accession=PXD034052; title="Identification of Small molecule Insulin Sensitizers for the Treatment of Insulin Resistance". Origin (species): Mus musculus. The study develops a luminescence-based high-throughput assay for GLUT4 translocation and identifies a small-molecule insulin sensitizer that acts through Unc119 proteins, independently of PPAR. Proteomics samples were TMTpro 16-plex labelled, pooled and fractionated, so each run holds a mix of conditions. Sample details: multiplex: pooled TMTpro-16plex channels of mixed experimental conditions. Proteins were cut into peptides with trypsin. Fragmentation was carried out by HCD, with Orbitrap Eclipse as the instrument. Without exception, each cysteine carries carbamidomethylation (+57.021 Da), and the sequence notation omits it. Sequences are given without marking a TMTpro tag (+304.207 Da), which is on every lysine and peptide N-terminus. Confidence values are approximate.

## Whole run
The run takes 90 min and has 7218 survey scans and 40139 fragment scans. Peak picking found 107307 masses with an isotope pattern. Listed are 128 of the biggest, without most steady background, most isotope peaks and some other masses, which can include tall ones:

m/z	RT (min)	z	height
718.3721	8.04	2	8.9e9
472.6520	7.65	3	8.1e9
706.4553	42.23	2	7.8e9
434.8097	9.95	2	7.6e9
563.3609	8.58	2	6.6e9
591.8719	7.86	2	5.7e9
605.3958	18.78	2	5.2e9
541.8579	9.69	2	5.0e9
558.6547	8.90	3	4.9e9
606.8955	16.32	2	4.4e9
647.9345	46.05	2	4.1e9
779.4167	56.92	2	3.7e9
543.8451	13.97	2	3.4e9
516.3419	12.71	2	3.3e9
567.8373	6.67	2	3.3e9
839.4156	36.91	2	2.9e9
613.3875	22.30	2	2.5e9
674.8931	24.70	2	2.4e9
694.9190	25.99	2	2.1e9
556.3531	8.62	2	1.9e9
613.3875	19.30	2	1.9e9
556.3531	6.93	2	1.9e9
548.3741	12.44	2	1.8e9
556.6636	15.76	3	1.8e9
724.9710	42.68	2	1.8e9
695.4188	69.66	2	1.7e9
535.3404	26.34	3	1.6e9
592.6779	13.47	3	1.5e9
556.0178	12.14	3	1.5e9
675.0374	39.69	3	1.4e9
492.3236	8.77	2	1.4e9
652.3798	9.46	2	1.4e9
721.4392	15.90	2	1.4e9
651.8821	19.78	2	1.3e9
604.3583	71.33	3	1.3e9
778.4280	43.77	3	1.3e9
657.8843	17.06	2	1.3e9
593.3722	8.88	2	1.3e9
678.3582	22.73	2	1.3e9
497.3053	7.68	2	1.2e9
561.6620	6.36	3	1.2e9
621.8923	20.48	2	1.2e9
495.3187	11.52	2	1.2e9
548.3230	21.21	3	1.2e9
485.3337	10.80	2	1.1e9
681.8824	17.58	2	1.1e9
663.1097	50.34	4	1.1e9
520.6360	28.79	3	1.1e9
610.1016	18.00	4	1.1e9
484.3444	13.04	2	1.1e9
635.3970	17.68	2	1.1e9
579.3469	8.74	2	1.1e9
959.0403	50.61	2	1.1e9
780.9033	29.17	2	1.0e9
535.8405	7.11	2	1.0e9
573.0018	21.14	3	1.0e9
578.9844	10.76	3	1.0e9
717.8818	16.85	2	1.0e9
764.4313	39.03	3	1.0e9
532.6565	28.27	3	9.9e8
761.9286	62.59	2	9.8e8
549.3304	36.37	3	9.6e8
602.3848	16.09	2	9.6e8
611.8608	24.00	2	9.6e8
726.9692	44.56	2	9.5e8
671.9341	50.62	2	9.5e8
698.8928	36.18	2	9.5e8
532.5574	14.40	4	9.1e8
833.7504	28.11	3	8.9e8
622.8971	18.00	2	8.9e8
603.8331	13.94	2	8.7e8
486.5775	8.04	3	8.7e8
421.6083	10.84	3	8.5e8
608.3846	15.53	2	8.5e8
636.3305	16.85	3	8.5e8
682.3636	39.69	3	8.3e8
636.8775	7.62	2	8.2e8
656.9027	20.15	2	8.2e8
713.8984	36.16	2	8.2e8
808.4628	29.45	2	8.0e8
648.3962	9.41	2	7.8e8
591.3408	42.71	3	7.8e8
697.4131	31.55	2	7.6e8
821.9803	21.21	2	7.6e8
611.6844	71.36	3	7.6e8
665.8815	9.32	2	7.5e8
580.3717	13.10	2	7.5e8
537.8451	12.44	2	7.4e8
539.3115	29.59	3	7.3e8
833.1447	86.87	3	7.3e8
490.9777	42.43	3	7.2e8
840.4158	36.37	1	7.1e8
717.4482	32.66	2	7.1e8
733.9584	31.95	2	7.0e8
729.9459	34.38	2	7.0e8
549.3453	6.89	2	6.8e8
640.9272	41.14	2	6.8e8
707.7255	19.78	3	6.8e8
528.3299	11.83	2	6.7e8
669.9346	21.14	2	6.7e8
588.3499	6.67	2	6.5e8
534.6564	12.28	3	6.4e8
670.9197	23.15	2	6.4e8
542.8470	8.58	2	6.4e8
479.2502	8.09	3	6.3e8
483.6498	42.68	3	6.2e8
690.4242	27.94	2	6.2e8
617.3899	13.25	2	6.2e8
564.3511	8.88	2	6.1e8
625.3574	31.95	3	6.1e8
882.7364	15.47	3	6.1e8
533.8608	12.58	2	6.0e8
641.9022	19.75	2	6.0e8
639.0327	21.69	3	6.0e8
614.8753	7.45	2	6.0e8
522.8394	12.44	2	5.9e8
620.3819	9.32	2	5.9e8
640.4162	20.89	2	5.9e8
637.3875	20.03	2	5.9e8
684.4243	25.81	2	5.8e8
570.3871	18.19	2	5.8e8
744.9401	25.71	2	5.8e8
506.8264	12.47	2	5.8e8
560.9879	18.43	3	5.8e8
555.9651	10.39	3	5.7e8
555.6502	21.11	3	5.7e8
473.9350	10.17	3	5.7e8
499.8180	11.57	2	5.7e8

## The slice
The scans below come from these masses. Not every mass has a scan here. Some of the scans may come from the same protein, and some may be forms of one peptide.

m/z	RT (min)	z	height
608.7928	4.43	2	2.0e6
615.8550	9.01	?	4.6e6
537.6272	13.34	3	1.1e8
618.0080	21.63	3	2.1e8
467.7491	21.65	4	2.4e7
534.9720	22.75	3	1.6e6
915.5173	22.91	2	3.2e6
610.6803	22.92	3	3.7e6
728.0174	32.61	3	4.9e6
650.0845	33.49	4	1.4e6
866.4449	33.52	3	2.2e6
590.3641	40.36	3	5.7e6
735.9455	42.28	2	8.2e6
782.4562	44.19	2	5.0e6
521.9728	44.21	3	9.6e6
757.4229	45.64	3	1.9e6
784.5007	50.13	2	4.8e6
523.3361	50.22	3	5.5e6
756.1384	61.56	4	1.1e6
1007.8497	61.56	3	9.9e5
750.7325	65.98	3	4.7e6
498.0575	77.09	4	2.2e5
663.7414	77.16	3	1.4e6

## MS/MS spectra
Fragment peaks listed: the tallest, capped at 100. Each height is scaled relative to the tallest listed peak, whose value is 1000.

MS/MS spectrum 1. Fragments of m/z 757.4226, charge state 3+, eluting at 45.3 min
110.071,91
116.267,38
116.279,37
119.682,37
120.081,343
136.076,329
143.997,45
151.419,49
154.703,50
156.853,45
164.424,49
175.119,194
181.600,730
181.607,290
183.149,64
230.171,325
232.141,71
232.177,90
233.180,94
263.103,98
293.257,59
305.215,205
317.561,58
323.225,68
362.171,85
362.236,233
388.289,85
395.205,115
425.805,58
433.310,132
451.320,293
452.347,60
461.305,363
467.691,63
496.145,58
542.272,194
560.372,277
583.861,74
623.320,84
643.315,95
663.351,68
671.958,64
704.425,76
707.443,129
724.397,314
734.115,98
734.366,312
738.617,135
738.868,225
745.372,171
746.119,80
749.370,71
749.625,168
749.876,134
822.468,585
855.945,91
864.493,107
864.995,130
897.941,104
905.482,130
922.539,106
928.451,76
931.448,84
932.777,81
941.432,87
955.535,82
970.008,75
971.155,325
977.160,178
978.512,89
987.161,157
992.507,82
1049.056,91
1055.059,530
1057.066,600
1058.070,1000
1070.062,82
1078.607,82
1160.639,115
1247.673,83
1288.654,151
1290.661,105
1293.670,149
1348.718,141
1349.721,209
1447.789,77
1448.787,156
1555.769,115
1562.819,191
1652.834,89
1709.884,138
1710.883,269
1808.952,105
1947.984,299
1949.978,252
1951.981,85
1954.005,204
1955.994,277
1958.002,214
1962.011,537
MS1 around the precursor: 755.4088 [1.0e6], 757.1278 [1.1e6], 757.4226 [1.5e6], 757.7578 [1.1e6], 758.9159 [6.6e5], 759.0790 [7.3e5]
Suggested sequence: GVVFDVTSGKEFYGR with an M+1 precursor
Confidence in the match: 99%
Protein: Neudesin (Nenf, Q9CQ45)
Matched peaks:
b5+ 822.468
b2+ 461.305
imm. F 120.081
imm. Y 136.076
y10++ 724.397
b3+ 560.372
y12+ M+1 1710.883
b1+ 362.236
y9+ M+1 1349.721
tag ion 305.215
y4+ 542.272
y1+ 175.119
y11+ 1562.819
y10+ M+1 1448.787
y9+ 1348.718
y12+ 1709.884
a2+ 433.310
b11++ M+1 864.995
b4+ 707.443
y7+ 1160.639
y3+ 395.205
b11++ 864.493
y13+ 1808.952
internal-VFD 362.171
y8+ 1247.673
y10+ 1447.789
y2+ 232.141

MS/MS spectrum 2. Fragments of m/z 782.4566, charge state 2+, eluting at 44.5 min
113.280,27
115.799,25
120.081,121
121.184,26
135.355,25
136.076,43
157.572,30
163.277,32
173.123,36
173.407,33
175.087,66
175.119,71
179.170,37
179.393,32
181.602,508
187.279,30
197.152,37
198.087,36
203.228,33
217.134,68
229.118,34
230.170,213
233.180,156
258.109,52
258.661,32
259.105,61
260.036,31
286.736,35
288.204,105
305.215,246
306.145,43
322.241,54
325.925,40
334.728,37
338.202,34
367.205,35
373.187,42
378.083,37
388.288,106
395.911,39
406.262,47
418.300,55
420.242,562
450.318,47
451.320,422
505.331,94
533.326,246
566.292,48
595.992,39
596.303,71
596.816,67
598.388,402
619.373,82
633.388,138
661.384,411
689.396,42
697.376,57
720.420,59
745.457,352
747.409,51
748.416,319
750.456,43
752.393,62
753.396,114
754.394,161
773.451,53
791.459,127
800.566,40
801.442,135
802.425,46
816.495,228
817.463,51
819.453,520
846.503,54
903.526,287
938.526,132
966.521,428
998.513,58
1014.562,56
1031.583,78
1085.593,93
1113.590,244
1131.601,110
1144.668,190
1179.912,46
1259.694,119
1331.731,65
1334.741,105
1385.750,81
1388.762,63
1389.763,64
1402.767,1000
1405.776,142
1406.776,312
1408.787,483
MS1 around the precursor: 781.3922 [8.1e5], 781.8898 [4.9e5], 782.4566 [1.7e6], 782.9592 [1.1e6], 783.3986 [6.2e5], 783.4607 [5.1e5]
Suggested sequence: DLQSAFFK
Confidence in the match: 99%
Protein: Farnesyl pyrophosphate synthase (Fdps, Q920E5)
Matched peaks:
b1+ 420.242
b5+ 819.453
b6+ 966.521
y1+ 451.320
b3+ 661.384
y2+ 598.388
y3+ 745.457
b4+ 748.416
y5+ 903.526
b2+ 533.326
tag ion 305.215
b7+ 1113.590
y4+ 816.495
y7+ 1144.668
a3+ 633.388
b5-H2O+ 801.442
a6+ 938.526
a5+ 791.459
imm. F 120.081
a2+ 505.331
a7+ 1085.593
y6+ 1031.583
a4+ 720.420
y6-NH3+ 1014.562
prec-H2O++ 773.451
b5-NH3+ 802.425
internal-SAF 306.145

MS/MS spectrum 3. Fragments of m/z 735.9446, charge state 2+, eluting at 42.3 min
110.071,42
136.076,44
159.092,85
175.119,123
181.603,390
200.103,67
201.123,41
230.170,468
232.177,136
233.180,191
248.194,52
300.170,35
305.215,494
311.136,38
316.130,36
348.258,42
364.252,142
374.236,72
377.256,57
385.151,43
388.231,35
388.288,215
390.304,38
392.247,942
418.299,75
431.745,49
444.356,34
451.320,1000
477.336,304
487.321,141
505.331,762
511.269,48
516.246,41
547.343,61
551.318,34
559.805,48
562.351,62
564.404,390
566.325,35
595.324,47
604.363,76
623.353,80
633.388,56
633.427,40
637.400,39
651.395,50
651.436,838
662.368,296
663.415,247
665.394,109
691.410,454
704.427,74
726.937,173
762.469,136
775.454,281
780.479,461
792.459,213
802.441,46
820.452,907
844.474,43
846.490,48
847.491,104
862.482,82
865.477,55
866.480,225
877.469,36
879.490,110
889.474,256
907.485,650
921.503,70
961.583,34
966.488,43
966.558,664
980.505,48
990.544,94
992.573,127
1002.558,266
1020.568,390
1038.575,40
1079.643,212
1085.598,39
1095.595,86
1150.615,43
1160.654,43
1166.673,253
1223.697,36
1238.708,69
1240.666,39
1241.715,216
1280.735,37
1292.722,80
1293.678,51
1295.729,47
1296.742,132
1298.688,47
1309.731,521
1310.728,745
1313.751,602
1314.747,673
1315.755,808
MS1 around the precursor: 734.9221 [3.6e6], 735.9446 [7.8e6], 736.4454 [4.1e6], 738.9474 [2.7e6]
Suggested sequence: SIWESIK
Confidence in the match: 99%
Protein: Bifunctional glutamate/proline--tRNA ligase (Eprs1, Q8CGC7)
Matched peaks:
y1+ 451.320
b1+ 392.247
b4+ 820.452
y3+ 651.436
b2+ 505.331
y5+ 966.558
b5+ 907.485
tag ion 305.215
y4+ 780.479
b3+ 691.410
b6+ 1020.568
y2+ 564.404
a2+ 477.336
b6-H2O+ 1002.558
b5-H2O+ 889.474
a3+ 663.415
a4+ 792.459
y6+ 1079.643
prec-H2O++ 726.937
a1+ 364.252
b2-H2O+ 487.321
y4-H2O+ 762.469
a6+ 992.573
a5+ 879.490
imm. W 159.092
b4-H2O+ 802.441
internal-IWES 516.246
internal-SI 201.123
y3-H2O+ 633.427
internal-WE 316.130
internal-IW 300.170

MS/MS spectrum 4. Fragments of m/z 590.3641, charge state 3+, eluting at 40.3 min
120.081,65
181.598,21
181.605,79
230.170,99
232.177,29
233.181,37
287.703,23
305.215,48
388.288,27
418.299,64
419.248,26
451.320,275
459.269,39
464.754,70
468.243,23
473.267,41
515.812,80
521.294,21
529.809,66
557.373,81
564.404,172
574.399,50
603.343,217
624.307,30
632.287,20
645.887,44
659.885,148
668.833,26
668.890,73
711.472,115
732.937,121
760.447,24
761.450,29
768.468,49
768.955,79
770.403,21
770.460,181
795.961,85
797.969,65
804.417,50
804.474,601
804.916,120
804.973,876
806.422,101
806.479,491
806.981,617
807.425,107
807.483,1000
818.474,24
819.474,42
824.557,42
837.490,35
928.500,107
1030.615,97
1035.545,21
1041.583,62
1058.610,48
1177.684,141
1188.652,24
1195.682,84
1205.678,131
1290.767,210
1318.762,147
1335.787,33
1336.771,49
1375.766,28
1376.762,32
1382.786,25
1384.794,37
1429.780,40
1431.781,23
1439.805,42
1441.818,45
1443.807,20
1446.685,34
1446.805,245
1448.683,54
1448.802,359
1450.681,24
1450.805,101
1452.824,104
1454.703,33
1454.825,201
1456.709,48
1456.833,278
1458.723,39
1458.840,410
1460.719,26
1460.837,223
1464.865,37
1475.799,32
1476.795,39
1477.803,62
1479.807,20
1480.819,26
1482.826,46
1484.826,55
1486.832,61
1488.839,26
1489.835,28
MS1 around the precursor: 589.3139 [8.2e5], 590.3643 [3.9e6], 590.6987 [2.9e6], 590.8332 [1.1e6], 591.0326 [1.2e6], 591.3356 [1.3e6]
Suggested sequence: LRPGGCLFLK
Confidence in the match: 99%
Protein: Anamorsin (Ciapin1, Q8WTY4)
Matched peaks:
y1+ 451.320
b8++ 603.343
a9+ 1290.767
y2+ 564.404
b9++ 659.885
b9+ 1318.762
a8+ 1177.684
b8+ 1205.678
y3+ 711.472
b6-NH3+ 928.500
a7+ 1030.615
y8+ 1195.682
b2-NH3+ 557.373
b6-NH3++ 464.754
b7++ 529.809
imm. F 120.081
b1+ 418.299
b7-NH3+ 1041.583
b2+ 574.399
b5-NH3+ 768.468
tag ion 305.215
b7+ 1058.610
y4+ 824.557
b6++ 473.267
b8-NH3+ 1188.652
b2++ 287.703
b7-NH3++ 521.294

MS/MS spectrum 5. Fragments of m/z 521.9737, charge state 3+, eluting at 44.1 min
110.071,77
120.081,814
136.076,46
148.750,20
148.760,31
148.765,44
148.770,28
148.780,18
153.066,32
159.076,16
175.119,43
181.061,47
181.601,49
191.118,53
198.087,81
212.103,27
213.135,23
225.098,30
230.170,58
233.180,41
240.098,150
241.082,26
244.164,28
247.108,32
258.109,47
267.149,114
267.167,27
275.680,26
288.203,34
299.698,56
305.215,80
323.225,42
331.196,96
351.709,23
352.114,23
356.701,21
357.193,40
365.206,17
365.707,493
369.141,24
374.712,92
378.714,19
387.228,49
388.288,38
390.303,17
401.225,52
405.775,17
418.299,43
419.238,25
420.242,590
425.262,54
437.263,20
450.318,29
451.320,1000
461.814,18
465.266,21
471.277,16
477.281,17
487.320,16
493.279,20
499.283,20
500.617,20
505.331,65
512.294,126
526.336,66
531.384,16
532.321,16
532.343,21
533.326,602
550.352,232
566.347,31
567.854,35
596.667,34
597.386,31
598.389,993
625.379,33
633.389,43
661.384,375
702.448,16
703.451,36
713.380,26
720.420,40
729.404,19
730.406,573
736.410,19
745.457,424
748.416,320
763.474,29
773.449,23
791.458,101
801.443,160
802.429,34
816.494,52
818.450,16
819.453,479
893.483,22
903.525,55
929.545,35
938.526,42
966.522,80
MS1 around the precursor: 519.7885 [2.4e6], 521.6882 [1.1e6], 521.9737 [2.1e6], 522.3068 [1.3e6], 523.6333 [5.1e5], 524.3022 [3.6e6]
Same neutral mass as scan 2, at another charge and at about the same time. The peaks in common include scan 2's b4+, b5+, b6+, y1+, y2+, y3+, y4+ and y5+.
Suggested sequence: DLQSAFFK
Confidence in the match: 99%
Protein: Farnesyl pyrophosphate synthase (Fdps, Q920E5)
Matched peaks:
y1+ 451.320
y2+ 598.389
imm. F 120.081
b2+ 533.326
b1+ 420.242
b4-H2O+ 730.406
b5+ 819.453
y3+ 745.457
b3+ 661.384
b4+ 748.416
b5-H2O+ 801.443
a5+ 791.458
tag ion 305.215
b6+ 966.522
a2+ 505.331
y2++ 299.698
y5+ 903.525
y4+ 816.494
a3+ 633.389
a6+ 938.526
a4+ 720.420
b5-NH3+ 802.429
internal-SA 159.076

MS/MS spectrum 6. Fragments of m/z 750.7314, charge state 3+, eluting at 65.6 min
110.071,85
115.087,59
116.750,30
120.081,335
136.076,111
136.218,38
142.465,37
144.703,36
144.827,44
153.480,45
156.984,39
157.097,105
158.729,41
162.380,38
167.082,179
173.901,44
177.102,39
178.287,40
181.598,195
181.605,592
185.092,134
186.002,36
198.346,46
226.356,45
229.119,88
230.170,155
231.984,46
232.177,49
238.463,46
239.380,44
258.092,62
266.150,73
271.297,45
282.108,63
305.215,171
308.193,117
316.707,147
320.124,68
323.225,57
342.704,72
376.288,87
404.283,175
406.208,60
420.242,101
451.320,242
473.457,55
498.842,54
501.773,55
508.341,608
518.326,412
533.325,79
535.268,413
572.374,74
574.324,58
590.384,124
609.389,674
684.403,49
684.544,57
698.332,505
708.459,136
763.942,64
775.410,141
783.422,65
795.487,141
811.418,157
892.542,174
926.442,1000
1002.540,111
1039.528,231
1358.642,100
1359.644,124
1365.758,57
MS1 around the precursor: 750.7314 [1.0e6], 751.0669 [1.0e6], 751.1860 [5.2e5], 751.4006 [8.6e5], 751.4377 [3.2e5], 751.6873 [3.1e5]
Suggested sequence: DDYLDLFGDPSVTGK
Confidence in the match: 99%
Protein: Farnesyl pyrophosphate synthase (Fdps, Q920E5)
Matched peaks:
b5+ 926.442
y3+ 609.389
y2+ 508.341
b3+ 698.332
b2+ 535.268
imm. F 120.081
y1+ 451.320
b6+ 1039.528
internal-PS-H2O 167.082
y6+ 892.542
tag ion 305.215
b4+ 811.418
y5+ 795.487
y4+ 708.459
internal-PS 185.092
b9+ M+1 1359.644
imm. Y 136.076
internal-PS-CO 157.097
b1+ 420.242
b9+ 1358.642
internal-LD 229.119
internal-FGD 320.124
a4+ 783.422

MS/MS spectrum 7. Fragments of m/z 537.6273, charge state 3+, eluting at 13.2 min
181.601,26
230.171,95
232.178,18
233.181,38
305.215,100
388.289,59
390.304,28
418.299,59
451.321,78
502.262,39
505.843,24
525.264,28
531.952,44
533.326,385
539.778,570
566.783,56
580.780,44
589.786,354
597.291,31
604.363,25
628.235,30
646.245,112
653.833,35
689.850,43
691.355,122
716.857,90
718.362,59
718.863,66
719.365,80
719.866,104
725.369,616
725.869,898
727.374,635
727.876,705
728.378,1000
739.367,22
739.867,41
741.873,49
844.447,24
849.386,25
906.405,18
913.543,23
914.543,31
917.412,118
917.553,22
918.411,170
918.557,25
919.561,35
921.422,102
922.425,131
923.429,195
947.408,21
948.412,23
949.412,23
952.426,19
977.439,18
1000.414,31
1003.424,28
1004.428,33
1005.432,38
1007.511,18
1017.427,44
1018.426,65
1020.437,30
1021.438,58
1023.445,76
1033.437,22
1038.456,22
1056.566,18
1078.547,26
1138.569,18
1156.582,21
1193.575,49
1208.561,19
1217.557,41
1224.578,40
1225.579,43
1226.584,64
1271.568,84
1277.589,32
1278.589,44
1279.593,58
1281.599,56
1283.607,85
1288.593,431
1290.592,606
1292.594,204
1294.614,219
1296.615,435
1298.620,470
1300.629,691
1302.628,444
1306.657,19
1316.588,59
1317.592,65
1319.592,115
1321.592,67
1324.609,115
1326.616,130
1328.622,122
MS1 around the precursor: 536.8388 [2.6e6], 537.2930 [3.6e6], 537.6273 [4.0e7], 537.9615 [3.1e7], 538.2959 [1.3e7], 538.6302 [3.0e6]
Suggested sequence: not identified

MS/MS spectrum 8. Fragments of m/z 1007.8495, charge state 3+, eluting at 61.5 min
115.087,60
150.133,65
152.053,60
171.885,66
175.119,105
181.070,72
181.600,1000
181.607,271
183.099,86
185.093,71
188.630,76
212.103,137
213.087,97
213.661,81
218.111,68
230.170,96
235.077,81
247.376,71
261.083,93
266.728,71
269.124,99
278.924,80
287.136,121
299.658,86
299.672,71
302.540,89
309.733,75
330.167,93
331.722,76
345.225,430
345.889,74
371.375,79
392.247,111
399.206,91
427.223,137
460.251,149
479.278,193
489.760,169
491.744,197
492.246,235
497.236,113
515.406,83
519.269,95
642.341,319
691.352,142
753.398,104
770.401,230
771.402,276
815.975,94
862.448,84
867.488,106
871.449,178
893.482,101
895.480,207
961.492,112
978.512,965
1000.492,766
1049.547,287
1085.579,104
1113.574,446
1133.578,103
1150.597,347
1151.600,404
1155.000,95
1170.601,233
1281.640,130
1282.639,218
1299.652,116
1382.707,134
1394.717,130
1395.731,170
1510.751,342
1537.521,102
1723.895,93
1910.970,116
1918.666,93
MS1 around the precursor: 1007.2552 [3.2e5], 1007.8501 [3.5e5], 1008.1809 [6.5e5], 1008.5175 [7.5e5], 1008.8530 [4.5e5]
Suggested sequence: SSYQTEIGQTLDLMTAPQGHVDLGR
Confidence in the match: 99%
Protein: Farnesyl pyrophosphate synthase (Fdps, Q920E5)
Matched peaks:
y9+ 978.512
b6+ 1000.492
b7+ 1113.574
y3+ 345.225
y11+ M+1 1151.600
y11+ 1150.597
b3+ 642.341
y10+ 1049.547
b8+ 1170.601
b4+ 770.401
b2+ 479.278
b5+ 871.449
y13+ M+1 1395.731
y9++ 489.760
y4+ 460.251
y12+ 1281.640
y13+ 1394.717
internal-GQT 287.136
y9-NH3+ 961.492
b1+ 392.247
y1+ 175.119
y7+ 753.398
a7+ 1085.579
y11-NH3+ 1133.578
internal-GQT-H2O 269.124
internal-PQGHV 519.269
internal-TLD 330.167
y16+ 1723.895
y16++ 862.448

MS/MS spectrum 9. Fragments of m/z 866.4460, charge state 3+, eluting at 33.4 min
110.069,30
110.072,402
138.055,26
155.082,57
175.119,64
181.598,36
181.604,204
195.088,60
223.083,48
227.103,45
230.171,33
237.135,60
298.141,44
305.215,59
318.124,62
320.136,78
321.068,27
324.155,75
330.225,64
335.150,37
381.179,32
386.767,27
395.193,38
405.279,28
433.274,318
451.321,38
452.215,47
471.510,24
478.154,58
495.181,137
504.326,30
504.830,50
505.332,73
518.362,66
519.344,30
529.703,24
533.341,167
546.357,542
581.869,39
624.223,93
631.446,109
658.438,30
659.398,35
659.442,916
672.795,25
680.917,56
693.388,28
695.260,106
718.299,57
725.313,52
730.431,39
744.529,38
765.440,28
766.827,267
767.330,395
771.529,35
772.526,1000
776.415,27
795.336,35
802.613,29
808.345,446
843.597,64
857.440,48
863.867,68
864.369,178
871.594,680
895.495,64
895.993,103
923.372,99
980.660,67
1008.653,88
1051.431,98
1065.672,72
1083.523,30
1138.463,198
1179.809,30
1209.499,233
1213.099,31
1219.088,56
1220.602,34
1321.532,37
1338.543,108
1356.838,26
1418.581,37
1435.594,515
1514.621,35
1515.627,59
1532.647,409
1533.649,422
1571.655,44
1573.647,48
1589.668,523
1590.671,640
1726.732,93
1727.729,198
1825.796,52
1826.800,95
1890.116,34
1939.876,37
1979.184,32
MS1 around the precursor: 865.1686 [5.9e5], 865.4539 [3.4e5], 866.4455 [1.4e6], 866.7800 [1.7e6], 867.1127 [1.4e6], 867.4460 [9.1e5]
Suggested sequence: QLIIVHGPPEASQDLAECCR
Confidence in the match: 99%
Protein: Cleavage and polyadenylation specificity factor subunit 2 (Cpsf2, O35218)
Matched peaks:
b4+ 772.526
b3+ 659.442
b5+ 871.594
y14+ M+1 1590.671
b2+ 546.357
y14+ 1589.668
y12+ 1435.594
y6+ 808.345
y13+ M+1 1533.649
y13+ 1532.647
imm. H 110.072
y13++ M+1 767.330
b1+ 433.274
y13++ 766.827
y10+ 1209.499
y9+ 1138.463
b7++ 533.341
y3+ 495.181
a3+ 631.446
y11+ 1338.543
y5+ 695.260
b14++ M+1 895.993
y7+ 923.372
y8+ 1051.431
y16+ M+1 1826.800
y15+ 1726.732
y4+ 624.223
b6+ 1008.653
internal-PPE 324.155
b7+ 1065.672
y15++ 863.867
a6+ 980.660
a2+ 518.362
y1+ 175.119
b14++ 895.495
a5+ 843.597
y2-NH3+ 318.124
internal-HG 195.088
internal-VH 237.135
y13-NH3+ 1515.627
tag ion 305.215
y3-NH3+ 478.154
y12++ 718.299
internal-GP 155.082
y16+ 1825.796
b6++ 504.830
internal-PE 227.103
internal-PEA 298.141
y14-H2O+ 1571.655
b8++ 581.869
b11++ 730.431
a4+ 744.529
internal-PPEA 395.193
y2+ 335.150
y12-NH3+ 1418.581
y14++ 795.336
internal-GPPE 381.179
b12-NH3++ 765.440
a1+ 405.279
internal-CC 321.068

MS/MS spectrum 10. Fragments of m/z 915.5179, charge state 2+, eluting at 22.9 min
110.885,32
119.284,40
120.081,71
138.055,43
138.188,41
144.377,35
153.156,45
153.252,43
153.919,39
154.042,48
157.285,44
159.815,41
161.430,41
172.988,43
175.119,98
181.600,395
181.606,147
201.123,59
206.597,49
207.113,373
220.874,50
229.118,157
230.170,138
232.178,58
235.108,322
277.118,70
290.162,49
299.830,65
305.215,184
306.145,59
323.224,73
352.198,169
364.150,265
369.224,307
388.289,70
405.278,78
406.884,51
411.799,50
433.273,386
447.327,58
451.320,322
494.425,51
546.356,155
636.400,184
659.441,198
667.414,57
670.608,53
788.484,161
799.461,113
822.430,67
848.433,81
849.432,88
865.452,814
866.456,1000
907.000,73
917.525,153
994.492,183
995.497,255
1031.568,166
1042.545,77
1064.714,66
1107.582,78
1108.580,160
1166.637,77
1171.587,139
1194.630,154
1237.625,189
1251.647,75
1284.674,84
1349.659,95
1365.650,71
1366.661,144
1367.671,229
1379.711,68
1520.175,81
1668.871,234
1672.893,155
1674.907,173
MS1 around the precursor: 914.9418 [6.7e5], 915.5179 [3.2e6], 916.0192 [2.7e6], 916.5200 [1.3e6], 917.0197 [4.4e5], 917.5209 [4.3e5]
Suggested sequence: QILEENYGQK
Confidence in the match: 99%
Protein: Farnesyl pyrophosphate synthase (Fdps, Q920E5)
Matched peaks:
b1+ 433.273
y1+ 451.320
b3+ 659.441
tag ion 305.215
y3+ 636.400
b6+ 1031.568
b4+ 788.484
b2+ 546.356
b7+ 1194.630
b5+ 917.525
y7+ 1171.587
y4+ 799.461
y8+ 1284.674
a1+ 405.278
y6+ 1042.545
a7+ 1166.637
b8+ 1251.647
prec-NH3++ 907.000
b9+ 1379.711

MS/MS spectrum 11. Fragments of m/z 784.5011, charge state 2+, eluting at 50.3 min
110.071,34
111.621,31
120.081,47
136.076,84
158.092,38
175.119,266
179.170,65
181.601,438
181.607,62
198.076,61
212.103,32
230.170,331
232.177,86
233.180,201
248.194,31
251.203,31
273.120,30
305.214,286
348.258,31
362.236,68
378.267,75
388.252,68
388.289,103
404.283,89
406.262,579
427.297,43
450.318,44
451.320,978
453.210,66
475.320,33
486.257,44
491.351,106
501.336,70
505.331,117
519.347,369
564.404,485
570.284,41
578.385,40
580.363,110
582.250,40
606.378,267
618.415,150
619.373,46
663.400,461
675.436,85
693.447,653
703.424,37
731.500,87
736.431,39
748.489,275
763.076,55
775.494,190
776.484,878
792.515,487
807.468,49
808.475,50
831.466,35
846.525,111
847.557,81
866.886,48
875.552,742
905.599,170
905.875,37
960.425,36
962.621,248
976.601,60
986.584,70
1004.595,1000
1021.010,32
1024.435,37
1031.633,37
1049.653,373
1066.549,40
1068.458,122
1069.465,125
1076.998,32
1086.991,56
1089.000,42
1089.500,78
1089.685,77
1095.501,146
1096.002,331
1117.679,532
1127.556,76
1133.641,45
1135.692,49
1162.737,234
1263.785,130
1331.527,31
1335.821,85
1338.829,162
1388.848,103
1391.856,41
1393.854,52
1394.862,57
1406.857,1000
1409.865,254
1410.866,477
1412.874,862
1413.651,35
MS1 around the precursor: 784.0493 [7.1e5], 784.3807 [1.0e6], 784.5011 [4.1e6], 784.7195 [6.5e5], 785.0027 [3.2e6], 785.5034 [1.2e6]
Suggested sequence: TLSGLVEIK
Confidence in the match: 99%
Protein: Anamorsin (Ciapin1, Q8WTY4)
Matched peaks:
b7+ 1004.595
y1+ 451.320
b5+ 776.484
b6+ 875.552
y3+ 693.447
b1+ 406.262
b8+ 1117.679
y4+ 792.515
y2+ 564.404
b4+ 663.400
y7+ 1049.653
b2+ 519.347
tag ion 305.214
a5+ 748.489
b3+ 606.378
y6+ 962.621
y8+ 1162.737
prec-H2O++ 775.494
y5+ 905.599
a2+ 491.351
y3-H2O+ 675.436
a6+ 847.557
a8+ 1089.685
a1+ 378.267
b2-H2O+ 501.336
b7-H2O+ 986.584
y4-NH3++ 388.252
a7+ 976.601
a3+ 578.385

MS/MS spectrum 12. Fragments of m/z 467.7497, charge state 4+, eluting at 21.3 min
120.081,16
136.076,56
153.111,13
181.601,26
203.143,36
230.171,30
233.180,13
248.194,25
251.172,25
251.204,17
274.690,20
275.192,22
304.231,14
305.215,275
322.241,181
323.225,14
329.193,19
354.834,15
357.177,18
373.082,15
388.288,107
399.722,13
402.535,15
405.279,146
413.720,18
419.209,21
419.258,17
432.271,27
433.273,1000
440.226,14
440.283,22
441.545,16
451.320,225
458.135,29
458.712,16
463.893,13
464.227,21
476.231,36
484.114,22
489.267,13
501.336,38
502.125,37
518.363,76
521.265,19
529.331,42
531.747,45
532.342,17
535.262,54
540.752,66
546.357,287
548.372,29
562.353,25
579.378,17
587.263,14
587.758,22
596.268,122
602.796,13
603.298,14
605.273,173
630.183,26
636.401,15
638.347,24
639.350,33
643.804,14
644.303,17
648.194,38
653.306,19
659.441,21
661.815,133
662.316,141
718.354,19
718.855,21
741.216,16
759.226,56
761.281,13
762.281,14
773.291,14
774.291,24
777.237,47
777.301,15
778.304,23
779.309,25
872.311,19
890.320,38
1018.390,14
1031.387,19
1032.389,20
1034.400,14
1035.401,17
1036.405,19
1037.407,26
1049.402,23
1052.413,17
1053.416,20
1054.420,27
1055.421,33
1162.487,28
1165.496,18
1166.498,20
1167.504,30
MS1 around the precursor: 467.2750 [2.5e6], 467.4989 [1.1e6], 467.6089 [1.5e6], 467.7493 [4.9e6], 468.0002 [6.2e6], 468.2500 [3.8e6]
Suggested sequence: not identified

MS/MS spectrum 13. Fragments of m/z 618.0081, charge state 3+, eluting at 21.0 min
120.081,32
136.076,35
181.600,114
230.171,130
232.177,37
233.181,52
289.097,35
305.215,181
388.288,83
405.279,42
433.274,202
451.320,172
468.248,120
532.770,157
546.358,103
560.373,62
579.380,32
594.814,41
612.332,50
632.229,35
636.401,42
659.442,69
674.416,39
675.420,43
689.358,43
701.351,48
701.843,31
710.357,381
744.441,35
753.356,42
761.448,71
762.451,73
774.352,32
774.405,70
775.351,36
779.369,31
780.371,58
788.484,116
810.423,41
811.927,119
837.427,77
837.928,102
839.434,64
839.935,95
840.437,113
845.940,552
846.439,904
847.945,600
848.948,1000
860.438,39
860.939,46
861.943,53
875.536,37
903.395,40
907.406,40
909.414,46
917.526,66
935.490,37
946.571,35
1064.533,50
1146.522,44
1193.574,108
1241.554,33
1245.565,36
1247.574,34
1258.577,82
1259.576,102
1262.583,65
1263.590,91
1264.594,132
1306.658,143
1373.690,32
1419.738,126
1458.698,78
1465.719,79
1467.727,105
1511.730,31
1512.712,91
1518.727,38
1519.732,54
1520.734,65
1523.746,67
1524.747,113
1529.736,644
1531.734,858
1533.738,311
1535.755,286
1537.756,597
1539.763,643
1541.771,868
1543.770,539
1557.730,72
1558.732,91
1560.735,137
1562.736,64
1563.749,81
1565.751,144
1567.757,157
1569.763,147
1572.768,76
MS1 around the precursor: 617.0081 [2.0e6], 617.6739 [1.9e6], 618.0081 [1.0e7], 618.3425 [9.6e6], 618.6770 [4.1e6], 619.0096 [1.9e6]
Suggested sequence: unassigned

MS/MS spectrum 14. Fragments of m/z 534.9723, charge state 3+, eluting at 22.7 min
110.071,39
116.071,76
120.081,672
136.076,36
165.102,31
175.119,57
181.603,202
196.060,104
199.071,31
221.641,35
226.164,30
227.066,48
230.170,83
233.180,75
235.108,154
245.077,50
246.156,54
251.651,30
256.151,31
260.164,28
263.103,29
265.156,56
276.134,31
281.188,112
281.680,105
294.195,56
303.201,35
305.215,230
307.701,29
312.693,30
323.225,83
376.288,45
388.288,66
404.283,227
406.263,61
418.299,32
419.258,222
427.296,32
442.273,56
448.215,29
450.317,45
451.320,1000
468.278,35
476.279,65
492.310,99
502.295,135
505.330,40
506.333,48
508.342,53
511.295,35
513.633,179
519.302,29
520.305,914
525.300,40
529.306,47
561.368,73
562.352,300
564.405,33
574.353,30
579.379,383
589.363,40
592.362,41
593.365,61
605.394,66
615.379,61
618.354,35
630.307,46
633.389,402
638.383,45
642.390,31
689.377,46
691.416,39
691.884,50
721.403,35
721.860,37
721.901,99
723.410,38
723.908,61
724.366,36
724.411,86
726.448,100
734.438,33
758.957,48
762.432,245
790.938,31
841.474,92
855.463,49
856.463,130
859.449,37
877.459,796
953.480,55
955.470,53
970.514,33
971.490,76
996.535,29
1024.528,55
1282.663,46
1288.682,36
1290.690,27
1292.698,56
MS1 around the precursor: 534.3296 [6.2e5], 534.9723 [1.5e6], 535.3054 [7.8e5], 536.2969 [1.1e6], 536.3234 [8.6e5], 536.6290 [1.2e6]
Suggested sequence: NTLEDFQK
Confidence in the match: 99%
Protein: Bifunctional glutamate/proline--tRNA ligase (Eprs1, Q8CGC7)
Matched peaks:
y1+ 451.320
b2+ 520.305
b5+ 877.459
imm. F 120.081
b3+ 633.389
y2+ 579.379
y2-NH3+ 562.352
b4+ 762.432
tag ion 305.215
b1+ 419.258
internal-DF-CO 235.108
b2-H2O+ 502.295
y2-NH3++ 281.680
y3+ 726.448
a2+ 492.310
y4+ 841.474
y2-H2O+ 561.368
a3+ 605.394
b3-H2O+ 615.379
b6+ 1024.528
internal-ED 245.077
internal-ED-H2O 227.066
b5-H2O+ 859.449
a4+ 734.438
y5+ 970.514
internal-FQ 276.134
y1++ 226.164
internal-DF 263.103
a6+ 996.535

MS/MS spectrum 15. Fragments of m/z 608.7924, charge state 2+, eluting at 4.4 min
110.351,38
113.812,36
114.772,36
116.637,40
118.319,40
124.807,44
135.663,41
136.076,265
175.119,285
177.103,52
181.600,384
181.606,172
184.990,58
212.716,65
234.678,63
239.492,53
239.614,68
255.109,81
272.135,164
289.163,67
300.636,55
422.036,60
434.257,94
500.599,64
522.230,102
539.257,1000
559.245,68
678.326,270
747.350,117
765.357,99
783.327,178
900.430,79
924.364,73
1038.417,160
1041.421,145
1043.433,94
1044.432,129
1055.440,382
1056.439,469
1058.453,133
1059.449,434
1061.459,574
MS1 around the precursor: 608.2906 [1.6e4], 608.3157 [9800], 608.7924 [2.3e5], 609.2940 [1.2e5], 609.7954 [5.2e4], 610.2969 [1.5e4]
Suggested sequence: EEDSYNR
Confidence in the match: 98%
Protein: Farnesyl pyrophosphate synthase (Fdps, Q920E5) (or a close relative)
Matched peaks:
y4+ 539.257
y1+ 175.119
b3+ 678.326
imm. Y 136.076
y6+ 783.327
y2-NH3+ 272.135
b4-H2O+ 747.350
y4-NH3+ 522.230
b4+ 765.357
b1+ 434.257
y2+ 289.163

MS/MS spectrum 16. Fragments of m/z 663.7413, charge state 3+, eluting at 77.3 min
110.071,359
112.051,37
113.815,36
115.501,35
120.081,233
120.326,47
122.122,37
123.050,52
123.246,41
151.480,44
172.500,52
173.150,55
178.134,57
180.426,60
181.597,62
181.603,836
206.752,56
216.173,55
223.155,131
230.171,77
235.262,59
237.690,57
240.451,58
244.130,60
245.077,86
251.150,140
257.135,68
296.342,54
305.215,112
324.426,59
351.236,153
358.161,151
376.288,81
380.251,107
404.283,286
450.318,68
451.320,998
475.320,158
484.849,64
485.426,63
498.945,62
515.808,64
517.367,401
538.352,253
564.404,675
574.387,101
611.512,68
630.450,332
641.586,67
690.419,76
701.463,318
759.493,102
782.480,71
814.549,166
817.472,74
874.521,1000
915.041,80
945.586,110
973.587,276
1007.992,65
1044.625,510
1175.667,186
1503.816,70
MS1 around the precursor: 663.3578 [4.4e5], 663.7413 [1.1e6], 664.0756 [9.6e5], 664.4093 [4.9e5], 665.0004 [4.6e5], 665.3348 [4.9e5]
Suggested sequence: VILEDVAMLHIK
Confidence in the match: 99%
Protein: Bifunctional glutamate/proline--tRNA ligase (Eprs1, Q8CGC7)
Matched peaks:
b5+ 874.521
y1+ 451.320
y2+ 564.404
b7+ 1044.625
b2+ 517.367
imm. H 110.071
b3+ 630.450
y3+ 701.463
b1+ 404.283
b6+ 973.587
b8+ 1175.667
y4+ 814.549
y3++ 351.236
internal-LED 358.161
internal-LH 251.150
internal-LH-CO 223.155
tag ion 305.215
y5+ 945.586
b4+ 759.493
internal-ED 245.077
a1+ 376.288

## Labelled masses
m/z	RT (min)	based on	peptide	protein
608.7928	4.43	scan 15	EEDSYNR	Fdps (or a close relative)
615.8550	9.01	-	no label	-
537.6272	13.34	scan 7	no label	-
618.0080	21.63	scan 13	no label	-
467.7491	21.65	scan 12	no label	-
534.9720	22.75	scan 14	NTLEDFQK	Eprs1
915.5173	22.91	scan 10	QILEENYGQK	Fdps
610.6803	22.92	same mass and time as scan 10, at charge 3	QILEENYGQK	Fdps
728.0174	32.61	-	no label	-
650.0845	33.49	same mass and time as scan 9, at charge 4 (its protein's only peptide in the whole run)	QLIIVHGPPEASQDLAECCR	Cpsf2 (rests on one peptide)
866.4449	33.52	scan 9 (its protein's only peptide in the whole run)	QLIIVHGPPEASQDLAECCR	Cpsf2 (rests on one peptide)
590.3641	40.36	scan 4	LRPGGCLFLK	Ciapin1
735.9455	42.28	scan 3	SIWESIK	Eprs1
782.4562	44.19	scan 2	DLQSAFFK	Fdps
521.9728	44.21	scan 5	DLQSAFFK	Fdps
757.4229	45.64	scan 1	GVVFDVTSGKEFYGR with an M+1 precursor	Nenf
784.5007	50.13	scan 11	TLSGLVEIK	Ciapin1
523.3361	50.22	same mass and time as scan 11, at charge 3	TLSGLVEIK	Ciapin1
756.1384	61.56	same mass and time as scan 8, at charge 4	SSYQTEIGQTLDLMTAPQGHVDLGR	Fdps
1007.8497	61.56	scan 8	SSYQTEIGQTLDLMTAPQGHVDLGR	Fdps
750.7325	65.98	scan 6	DDYLDLFGDPSVTGK	Fdps
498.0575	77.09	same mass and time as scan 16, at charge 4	VILEDVAMLHIK	Eprs1
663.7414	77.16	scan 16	VILEDVAMLHIK	Eprs1

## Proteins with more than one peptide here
- Scans 2, 5, 6, 8, 10 and 15: 5 peptides of Farnesyl pyrophosphate synthase (Fdps, Q920E5). These scans cover residues 163-187, 243-257, 284-293, 309-316 and 318-324 of its 353 residues. 1 of the peptides could also come from a close relative.
- Scans 3, 14 and 16: 3 peptides of Bifunctional glutamate/proline--tRNA ligase (Eprs1, Q8CGC7). These scans cover residues 251-262, 1055-1061 and 1428-1435 of its 1512 residues.
- Scans 4 and 11: 2 peptides of Anamorsin (Ciapin1, Q8WTY4). These scans cover residues 87-96 and 120-128 of its 309 residues.